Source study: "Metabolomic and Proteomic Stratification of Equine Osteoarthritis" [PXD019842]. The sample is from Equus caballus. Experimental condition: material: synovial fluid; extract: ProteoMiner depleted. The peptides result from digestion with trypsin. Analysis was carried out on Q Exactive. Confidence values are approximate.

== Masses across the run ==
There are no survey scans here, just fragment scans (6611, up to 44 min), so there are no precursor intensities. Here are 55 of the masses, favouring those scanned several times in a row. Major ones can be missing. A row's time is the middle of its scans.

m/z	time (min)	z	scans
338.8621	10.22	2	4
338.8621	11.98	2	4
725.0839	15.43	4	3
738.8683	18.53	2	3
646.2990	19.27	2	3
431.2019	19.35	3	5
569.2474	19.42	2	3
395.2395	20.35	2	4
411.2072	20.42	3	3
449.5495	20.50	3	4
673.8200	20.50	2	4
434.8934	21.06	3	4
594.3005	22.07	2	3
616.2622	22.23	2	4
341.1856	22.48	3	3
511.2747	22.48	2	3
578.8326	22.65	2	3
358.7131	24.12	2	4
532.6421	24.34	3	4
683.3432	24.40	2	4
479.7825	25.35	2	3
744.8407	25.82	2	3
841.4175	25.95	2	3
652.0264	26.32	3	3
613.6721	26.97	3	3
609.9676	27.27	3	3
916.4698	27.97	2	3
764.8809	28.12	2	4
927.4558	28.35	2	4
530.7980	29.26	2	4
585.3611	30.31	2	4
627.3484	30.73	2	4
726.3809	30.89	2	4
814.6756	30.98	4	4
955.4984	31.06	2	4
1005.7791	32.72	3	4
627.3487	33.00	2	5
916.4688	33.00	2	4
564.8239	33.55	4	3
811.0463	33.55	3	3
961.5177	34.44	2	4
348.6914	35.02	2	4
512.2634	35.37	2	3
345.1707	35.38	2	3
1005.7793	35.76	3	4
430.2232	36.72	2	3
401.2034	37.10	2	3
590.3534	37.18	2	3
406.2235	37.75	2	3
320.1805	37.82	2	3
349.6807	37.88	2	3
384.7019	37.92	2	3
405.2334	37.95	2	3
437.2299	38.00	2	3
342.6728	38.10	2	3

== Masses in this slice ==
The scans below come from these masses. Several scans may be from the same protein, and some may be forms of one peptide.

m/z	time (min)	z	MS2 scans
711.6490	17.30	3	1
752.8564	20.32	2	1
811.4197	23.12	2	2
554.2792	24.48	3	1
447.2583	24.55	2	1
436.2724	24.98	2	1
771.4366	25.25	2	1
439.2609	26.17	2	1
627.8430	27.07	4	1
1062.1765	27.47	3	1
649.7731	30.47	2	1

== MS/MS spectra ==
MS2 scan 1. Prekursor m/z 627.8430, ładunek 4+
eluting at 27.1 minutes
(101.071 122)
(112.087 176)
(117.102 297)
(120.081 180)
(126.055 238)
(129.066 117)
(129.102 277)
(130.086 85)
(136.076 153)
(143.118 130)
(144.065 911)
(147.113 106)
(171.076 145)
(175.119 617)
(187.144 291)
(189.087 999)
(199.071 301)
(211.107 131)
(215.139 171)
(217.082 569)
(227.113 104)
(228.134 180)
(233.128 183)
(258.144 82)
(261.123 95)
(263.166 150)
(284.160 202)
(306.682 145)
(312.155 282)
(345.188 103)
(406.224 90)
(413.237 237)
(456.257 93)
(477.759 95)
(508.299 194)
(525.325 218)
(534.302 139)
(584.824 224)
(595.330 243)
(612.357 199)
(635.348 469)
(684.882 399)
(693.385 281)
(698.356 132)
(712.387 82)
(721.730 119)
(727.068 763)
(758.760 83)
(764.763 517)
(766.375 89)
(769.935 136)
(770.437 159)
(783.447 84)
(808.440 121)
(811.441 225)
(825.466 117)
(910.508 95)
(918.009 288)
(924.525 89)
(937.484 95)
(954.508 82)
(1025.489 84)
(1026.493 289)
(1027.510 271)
Candidates: {"DTLTSRPAQGIVTTLENVSPPRR": 0.99}
Labelled peaks: 101.07 (immonium Q), 112.09 (immonium R-NH3), 175.12 (y1), 187.14 (TL-CO internal), 189.09 (a2), 199.07 (b2-H2O), 215.14 (TL internal), 217.08 (b2), 263.17 (y4²⁺), 284.16 (VSP internal), 306.68 (y5²⁺), 312.16 (b3-H2O), 345.19 (TSR internal), 413.24 (y7²⁺), 477.76 (y8²⁺), 508.30 (y4-NH3), 525.33 (y4), 534.30 (y9²⁺), 584.82 (y10²⁺), 595.33 (y5-NH3), 612.36 (y5), 635.35 (y11²⁺), 684.88 (y12²⁺), 693.39 (y19³⁺), 727.07 (y20³⁺), 764.76 (y21³⁺), 769.94 (y14²⁺), 770.44 (y14²⁺ 13C), 808.44 (y7-NH3), 825.47 (y7), 918.01 (y17²⁺), 937.48 (y8-NH3), 954.51 (y8), 1027.51 (b10)

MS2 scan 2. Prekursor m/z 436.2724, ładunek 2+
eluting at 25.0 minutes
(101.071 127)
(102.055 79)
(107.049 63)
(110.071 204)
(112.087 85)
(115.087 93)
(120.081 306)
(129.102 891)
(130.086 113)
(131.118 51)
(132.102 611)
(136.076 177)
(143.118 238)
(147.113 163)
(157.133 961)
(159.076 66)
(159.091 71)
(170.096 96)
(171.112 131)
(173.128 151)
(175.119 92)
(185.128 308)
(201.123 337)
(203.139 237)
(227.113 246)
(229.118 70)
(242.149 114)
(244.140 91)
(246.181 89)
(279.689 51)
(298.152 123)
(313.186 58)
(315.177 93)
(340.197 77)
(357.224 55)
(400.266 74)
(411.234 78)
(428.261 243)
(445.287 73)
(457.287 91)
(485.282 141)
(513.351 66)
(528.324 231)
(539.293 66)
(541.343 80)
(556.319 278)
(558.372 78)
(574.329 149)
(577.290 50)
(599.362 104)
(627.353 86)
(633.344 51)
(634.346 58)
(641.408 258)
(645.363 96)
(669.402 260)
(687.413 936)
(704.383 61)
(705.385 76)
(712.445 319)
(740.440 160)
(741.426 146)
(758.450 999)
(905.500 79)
Candidates: {"LASRLQAL": 0.99}
Labelled peaks: 101.07 (immonium Q), 112.09 (immonium R-NH3), 132.10 (y1), 157.13 (a2), 159.08 (AS internal), 185.13 (b2), 203.14 (y2), 242.15 (LQ internal), 244.14 (SR internal), 313.19 (y3-H2O), 315.18 (ASR internal), 357.22 (SRL internal), 400.27 (a4), 411.23 (b4-NH3), 428.26 (b4), 485.28 (SRLQ internal), 513.35 (a5), 541.34 (b5), 641.41 (a6), 669.40 (b6), 687.41 (y6), 712.45 (a7), 740.44 (b7), 741.43 (y7-NH3), 758.45 (y7)

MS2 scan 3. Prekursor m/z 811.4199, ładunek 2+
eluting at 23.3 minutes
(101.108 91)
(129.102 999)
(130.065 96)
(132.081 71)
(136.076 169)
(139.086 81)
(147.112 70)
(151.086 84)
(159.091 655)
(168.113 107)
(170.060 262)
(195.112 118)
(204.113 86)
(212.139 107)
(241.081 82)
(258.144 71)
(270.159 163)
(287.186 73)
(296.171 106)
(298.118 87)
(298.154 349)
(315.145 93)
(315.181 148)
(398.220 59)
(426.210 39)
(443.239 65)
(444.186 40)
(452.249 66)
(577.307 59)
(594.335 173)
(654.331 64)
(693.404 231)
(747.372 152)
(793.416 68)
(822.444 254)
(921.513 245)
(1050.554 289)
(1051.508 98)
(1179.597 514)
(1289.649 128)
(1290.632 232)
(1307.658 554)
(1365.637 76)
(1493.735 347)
Candidates: {"KWQEEVEVYRQK": 0.99}
Labelled peaks: 101.11 (a1), 129.10 (y1-H2O), 136.08 (immonium Y), 147.11 (y1), 159.09 (immonium W), 258.14 (y2-NH3), 287.19 (a2), 298.15 (b2-NH3), 315.15 (WQ internal), 315.18 (b2), 426.21 (b3-NH3), 443.24 (b3), 444.19 (WQE internal), 577.31 (y4-NH3), 594.34 (y4), 654.33 (y10²⁺), 693.40 (y5), 747.37 (y11²⁺), 822.44 (y6), 921.51 (y7), 1050.55 (y8), 1179.60 (y9), 1289.65 (y10-H2O), 1290.63 (y10-NH3), 1307.66 (y10), 1493.74 (y11)

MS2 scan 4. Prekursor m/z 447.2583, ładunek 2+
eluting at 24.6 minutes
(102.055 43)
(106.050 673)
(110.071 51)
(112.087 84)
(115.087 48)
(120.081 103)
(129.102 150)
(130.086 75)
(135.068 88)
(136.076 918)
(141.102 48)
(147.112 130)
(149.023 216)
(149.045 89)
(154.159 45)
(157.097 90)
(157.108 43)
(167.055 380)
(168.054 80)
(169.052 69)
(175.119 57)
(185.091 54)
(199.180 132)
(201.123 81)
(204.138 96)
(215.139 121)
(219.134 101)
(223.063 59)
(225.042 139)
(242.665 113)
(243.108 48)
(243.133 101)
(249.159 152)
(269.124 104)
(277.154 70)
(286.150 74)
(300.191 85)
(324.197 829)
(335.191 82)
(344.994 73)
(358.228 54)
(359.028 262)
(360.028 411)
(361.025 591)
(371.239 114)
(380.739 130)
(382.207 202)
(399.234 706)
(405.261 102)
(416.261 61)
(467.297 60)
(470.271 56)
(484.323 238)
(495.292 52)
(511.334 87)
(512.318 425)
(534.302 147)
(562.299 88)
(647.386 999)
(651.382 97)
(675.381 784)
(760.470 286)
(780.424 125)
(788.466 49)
Candidates: {"LERLYLS": 0.99}
Labelled peaks: 102.06 (immonium E), 106.05 (y1), 112.09 (immonium R-NH3), 136.08 (immonium Y), 201.12 (y2-H2O), 215.14 (a2), 219.13 (y2), 243.13 (b2), 371.24 (a3), 382.21 (b3-NH3), 399.23 (b3), 484.32 (a4), 495.29 (b4-NH3), 512.32 (b4), 562.30 (ERLY internal), 647.39 (a5), 651.38 (y5), 675.38 (b5), 760.47 (a6), 780.42 (y6), 788.47 (b6)

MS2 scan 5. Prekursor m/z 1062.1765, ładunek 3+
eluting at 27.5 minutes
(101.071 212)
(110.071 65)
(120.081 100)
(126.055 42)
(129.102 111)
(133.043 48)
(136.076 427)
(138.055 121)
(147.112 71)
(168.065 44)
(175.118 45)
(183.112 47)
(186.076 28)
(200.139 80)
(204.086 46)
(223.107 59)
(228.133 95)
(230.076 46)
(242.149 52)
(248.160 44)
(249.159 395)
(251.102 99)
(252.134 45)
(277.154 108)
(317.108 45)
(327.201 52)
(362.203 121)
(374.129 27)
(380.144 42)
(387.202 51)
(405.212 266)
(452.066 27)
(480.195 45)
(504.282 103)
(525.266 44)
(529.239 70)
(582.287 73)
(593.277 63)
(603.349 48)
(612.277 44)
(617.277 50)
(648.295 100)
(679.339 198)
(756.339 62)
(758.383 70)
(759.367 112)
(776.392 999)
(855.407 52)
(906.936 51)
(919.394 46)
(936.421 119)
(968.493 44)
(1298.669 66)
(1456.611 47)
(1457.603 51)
Candidates: {"YIQVVYLHNNNISAVGSNDFC[Carbamidomethyl]PPGYNTK": 0.90}
Labelled peaks: 101.07 (immonium Q), 110.07 (immonium H), 120.08 (immonium F), 129.10 (y1-H2O), 133.04 (immonium C(cam)), 136.08 (immonium Y), 147.11 (y1), 200.14 (QV-CO internal), 228.13 (QV internal), 230.08 (ND internal), 242.15 (IQ internal), 248.16 (y2), 249.16 (a2), 252.13 (PPG internal), 277.15 (b2), 317.11 (SND internal), 327.20 (QVV internal), 362.20 (y3), 374.13 (GSND internal), 387.20 (b3-H2O), 405.21 (b3), 480.20 (HNNN internal), 504.28 (b4), 525.27 (y4), 529.24 (PPGYN internal), 582.29 (y5), 603.35 (b5), 679.34 (y6), 758.38 (y7-H2O), 759.37 (y7-NH3), 776.39 (y7), 919.39 (y8-NH3), 936.42 (y8), 1456.61 (y13), 1457.60 (y13 13C)

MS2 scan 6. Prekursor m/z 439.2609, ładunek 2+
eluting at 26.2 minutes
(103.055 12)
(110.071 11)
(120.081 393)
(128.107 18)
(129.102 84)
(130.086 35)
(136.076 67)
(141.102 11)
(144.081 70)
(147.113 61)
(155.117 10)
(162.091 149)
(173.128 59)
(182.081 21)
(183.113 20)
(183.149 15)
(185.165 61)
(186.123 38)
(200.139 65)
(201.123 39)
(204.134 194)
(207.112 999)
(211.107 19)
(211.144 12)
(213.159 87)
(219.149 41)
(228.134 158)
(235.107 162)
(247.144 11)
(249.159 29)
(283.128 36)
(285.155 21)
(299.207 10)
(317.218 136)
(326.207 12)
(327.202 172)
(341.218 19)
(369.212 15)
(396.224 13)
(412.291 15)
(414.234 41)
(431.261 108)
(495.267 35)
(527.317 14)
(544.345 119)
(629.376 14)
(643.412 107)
Candidates: {"SFVLNLGK": 0.99}
Labelled peaks: 120.08 (immonium F), 129.10 (y1-H2O), 130.09 (y1-NH3), 147.11 (y1), 185.17 (VL-CO internal), 186.12 (y2-H2O), 200.14 (LN-CO internal), 204.13 (y2), 207.11 (a2), 213.16 (VL internal), 219.15 (FV-CO internal), 228.13 (LN internal), 235.11 (b2), 247.14 (FV internal), 285.16 (NLG internal), 299.21 (y3-H2O), 317.22 (y3), 327.20 (VLN internal), 341.22 (LNL internal), 414.23 (y4-NH3), 431.26 (y4), 527.32 (y5-NH3), 544.35 (y5), 643.41 (y6)

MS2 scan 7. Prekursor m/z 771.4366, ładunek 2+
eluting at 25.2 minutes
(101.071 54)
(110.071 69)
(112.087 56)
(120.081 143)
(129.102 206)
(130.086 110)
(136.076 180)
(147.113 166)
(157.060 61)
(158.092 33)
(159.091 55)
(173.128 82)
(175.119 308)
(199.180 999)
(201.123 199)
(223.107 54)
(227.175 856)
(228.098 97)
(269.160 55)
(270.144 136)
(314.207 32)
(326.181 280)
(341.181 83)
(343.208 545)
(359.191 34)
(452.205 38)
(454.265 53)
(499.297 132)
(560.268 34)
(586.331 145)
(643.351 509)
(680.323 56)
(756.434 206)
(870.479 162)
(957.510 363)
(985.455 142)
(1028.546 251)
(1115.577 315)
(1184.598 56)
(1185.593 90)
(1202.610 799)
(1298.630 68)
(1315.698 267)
Candidates: {"LLISSASNLGSGVPAR": 0.99}
Labelled peaks: 112.09 (immonium R-NH3), 158.09 (y1-NH3), 173.13 (IS-CO internal), 175.12 (y1), 199.18 (a2), 201.12 (IS internal), 227.18 (b2), 314.21 (LIS internal), 326.18 (y3-NH3), 341.18 (SGVP internal), 343.21 (y3), 359.19 (ISSA internal), 499.30 (y5), 586.33 (y6), 643.35 (y7), 756.43 (y8), 870.48 (y9), 957.51 (y10), 1028.55 (y11), 1115.58 (y12), 1184.60 (y13-H2O), 1185.59 (y13-NH3), 1202.61 (y13), 1315.70 (y14)

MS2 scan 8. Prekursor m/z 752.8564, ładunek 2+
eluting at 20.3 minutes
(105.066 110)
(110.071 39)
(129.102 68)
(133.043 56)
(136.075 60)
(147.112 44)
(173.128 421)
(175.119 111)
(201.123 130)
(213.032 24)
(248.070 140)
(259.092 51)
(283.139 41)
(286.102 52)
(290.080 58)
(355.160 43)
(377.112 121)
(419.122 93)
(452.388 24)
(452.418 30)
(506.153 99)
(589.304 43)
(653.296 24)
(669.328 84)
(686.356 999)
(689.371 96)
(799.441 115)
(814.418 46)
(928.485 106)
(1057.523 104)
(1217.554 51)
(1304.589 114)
Candidates: {"SISC[Carbamidomethyl]EEIPGQQTR": 0.99}
Labelled peaks: 133.04 (immonium C(cam)), 173.13 (a2), 175.12 (y1), 201.12 (b2), 248.07 (SC[Carbamidomethyl] internal), 259.09 (EE internal), 283.14 (PGQ internal), 290.08 (C[Carbamidomethyl]E internal), 377.11 (SC[Carbamidomethyl]E internal), 419.12 (C[Carbamidomethyl]EE internal), 506.15 (SC[Carbamidomethyl]EE internal), 589.30 (y5), 669.33 (y6-NH3), 686.36 (y6), 799.44 (y7), 928.49 (y8), 1057.52 (y9), 1217.55 (y10), 1304.59 (y11)

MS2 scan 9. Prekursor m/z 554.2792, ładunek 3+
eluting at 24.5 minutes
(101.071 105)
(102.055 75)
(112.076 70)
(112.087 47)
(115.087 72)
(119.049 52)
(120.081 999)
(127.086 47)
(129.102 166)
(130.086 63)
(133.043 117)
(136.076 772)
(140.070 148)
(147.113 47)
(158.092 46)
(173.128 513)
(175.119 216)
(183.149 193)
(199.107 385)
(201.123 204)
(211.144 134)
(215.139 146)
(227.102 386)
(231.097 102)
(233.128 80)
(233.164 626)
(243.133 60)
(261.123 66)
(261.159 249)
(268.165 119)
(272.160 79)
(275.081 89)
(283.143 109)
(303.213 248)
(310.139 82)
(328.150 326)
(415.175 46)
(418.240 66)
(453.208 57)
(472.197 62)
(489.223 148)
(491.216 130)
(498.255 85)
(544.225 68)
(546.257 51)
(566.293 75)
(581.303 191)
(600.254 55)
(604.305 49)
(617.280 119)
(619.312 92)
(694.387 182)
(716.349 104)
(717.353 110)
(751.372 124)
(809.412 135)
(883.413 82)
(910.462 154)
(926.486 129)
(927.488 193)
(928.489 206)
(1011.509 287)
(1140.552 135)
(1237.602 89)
Candidates: {"IFYPETTDIYDRK": 0.99}
Labelled peaks: 102.06 (immonium E), 112.09 (immonium R-NH3), 120.08 (immonium F), 129.10 (y1-H2O), 130.09 (y1-NH3), 136.08 (immonium Y), 147.11 (y1), 199.11 (PE-CO internal), 227.10 (PE internal), 231.10 (ET internal), 233.13 (YP-CO internal), 233.16 (a2), 261.12 (YP internal), 261.16 (b2), 303.21 (y2), 310.14 (PET-H2O internal), 328.15 (PET internal), 418.24 (y3), 491.22 (YPET internal), 544.23 (PETTD internal), 581.30 (y4), 694.39 (y5), 751.37 (b6), 809.41 (y6), 910.46 (y7), 1011.51 (y8), 1140.55 (y9), 1237.60 (y10)

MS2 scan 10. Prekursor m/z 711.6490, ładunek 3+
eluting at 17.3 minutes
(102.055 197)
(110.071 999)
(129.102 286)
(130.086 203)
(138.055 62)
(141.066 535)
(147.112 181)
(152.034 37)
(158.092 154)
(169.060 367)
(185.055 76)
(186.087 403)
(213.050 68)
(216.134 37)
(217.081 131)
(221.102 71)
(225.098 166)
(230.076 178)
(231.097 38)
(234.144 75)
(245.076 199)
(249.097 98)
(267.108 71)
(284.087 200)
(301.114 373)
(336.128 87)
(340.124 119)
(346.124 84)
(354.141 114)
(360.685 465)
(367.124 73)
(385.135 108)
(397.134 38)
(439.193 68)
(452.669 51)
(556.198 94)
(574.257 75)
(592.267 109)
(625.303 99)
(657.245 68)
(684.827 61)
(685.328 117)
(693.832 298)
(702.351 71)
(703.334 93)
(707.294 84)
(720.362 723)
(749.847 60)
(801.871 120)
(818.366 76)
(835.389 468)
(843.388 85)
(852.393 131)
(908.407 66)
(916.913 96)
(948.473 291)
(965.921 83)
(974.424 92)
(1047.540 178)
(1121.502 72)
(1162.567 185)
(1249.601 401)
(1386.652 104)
Candidates: {"ANDETSEHSDVIDSRENSK": 0.99}
Labelled peaks: 102.06 (immonium E), 110.07 (immonium H), 129.10 (y1-H2O), 130.09 (y1-NH3), 147.11 (y1), 158.09 (a2), 169.06 (b2-NH3), 186.09 (b2), 216.13 (y2-H2O), 217.08 (SE internal), 225.10 (HS internal), 230.08 (ND internal), 231.10 (ET internal), 234.14 (y2), 245.08 (DE internal), 249.10 (EH-H2O internal), 267.11 (EH internal), 284.09 (b3-NH3), 301.11 (b3), 336.13 (SEH-H2O internal), 340.12 (HSD internal), 346.12 (DET internal), 354.14 (SEH internal), 360.69 (y6²⁺), 439.19 (HSDV internal), 625.30 (y11²⁺), 684.83 (y12-H2O²⁺), 693.83 (y12²⁺), 702.35 (y6-H2O), 703.33 (y6-NH3), 707.29 (b13²⁺), 720.36 (y6), 749.85 (y13-NH3²⁺), 801.87 (y14²⁺), 818.37 (y7-NH3), 835.39 (y7), 843.39 (y15-H2O²⁺), 852.39 (y15²⁺), 908.41 (y16-NH3²⁺), 916.91 (y16²⁺), 948.47 (y8), 965.92 (y17-NH3²⁺), 974.42 (y17²⁺), 1047.54 (y9), 1162.57 (y10), 1249.60 (y11), 1386.65 (y12)

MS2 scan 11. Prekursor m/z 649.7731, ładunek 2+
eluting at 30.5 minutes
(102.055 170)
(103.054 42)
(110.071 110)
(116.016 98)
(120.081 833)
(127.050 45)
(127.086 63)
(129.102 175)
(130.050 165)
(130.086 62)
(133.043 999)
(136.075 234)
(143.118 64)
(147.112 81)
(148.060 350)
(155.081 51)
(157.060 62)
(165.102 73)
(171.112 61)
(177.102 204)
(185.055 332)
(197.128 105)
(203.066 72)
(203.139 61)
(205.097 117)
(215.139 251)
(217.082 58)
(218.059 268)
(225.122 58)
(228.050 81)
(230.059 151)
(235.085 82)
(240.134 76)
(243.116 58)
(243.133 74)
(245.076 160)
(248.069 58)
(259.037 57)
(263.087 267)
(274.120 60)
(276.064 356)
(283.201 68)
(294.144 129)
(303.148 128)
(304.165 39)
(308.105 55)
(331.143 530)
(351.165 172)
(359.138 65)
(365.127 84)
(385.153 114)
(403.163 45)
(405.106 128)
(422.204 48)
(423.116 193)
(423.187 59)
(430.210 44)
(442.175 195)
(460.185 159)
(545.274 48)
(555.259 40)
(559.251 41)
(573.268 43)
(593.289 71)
Candidates: {"EIC[Carbamidomethyl]GLVGFC[Carbamidomethyl]DE": 0.99}
Labelled peaks: 102.06 (a1), 120.08 (immonium F), 130.05 (y1-H2O), 133.04 (immonium C(cam)), 148.06 (y1), 215.14 (a2), 225.12 (b2-H2O), 243.13 (b2), 245.08 (y2-H2O), 263.09 (y2), 304.17 (VGF internal), 331.14 (IC[Carbamidomethyl]G internal), 365.13 (GFC[Carbamidomethyl] internal), 385.15 (b3-H2O), 403.16 (b3), 405.11 (y3-H2O), 423.12 (y3), 430.21 (C[Carbamidomethyl]GLV internal), 442.18 (b4-H2O), 460.19 (b4), 545.27 (a5), 555.26 (b5-H2O), 573.27 (b5)

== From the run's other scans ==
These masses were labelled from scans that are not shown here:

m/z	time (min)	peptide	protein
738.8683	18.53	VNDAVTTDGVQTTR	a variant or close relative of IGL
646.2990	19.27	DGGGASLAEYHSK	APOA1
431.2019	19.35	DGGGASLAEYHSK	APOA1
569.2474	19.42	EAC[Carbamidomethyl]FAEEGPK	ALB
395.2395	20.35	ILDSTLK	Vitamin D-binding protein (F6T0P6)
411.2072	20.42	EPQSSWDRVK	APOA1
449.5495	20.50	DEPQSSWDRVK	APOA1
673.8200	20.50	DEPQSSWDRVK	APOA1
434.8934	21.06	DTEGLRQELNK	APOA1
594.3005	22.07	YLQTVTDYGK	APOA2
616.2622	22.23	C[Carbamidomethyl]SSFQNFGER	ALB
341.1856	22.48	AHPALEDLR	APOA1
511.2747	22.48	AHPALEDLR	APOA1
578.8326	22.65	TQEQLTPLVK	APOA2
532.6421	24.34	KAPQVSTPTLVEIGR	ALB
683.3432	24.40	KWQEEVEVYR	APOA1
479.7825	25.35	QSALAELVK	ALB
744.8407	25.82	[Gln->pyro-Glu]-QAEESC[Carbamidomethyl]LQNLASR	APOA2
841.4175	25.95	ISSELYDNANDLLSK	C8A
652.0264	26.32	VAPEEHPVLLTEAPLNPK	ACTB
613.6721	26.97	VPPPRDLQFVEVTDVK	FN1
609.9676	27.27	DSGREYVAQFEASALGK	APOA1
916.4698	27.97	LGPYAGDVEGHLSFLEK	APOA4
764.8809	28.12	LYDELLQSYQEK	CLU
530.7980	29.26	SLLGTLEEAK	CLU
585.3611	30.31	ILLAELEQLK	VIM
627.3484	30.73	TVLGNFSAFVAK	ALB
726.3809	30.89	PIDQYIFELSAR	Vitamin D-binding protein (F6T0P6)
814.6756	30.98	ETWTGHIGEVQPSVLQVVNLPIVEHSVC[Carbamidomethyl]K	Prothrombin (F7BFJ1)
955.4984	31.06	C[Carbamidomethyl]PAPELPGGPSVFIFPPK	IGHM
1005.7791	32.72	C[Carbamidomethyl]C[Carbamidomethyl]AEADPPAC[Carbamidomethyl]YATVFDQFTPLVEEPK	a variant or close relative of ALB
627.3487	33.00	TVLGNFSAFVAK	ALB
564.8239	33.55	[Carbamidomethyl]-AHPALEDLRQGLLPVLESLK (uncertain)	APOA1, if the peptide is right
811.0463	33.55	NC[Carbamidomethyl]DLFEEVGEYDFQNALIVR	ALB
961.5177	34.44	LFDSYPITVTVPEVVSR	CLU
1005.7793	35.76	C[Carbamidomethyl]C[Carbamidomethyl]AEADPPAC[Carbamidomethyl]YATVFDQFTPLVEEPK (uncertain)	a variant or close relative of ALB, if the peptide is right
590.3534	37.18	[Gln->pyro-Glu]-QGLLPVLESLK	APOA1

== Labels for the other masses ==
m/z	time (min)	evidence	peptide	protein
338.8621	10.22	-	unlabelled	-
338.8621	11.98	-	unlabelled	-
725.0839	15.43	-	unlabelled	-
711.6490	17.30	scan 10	ANDETSEHSDVIDSRENSK	SPP1
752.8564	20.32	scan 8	SISC[Carbamidomethyl]EEIPGQQTR	CFP
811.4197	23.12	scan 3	KWQEEVEVYRQK	APOA1
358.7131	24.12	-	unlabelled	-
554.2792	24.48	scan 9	IFYPETTDIYDRK	IQGAP1
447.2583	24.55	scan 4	LERLYLS	DCN
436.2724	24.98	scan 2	LASRLQAL	APOA1
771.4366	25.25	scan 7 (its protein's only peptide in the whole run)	LLISSASNLGSGVPAR	Ig-like domain-containing protein (F6TED1) (rests on one peptide)
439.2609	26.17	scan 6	SFVLNLGK	Galectin (A0A9L0RP68)
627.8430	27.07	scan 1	DTLTSRPAQGIVTTLENVSPPRR	FN1
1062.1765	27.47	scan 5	YIQVVYLHNNNISAVGSNDFC[Carbamidomethyl]PPGYNTK	DCN
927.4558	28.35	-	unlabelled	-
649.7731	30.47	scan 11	EIC[Carbamidomethyl]GLVGFC[Carbamidomethyl]DE	PSAP
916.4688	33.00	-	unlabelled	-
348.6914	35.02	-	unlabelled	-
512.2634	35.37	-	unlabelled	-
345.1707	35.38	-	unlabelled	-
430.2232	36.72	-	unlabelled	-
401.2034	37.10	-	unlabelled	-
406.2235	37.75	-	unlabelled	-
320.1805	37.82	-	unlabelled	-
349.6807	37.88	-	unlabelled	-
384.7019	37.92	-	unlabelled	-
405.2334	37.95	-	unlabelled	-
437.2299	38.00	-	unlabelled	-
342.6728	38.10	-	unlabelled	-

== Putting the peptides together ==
- Scans 2 and 3: 2 peptides of Apolipoprotein A-I (APOA1, A0A9L0RR06). These scans cover residues 130-141 and 182-189 of its 251 residues.
- Scans 4 and 5: 2 peptides of Decorin (DCN, O46542). These scans cover residues 132-138 and 294-321 of its 360 residues.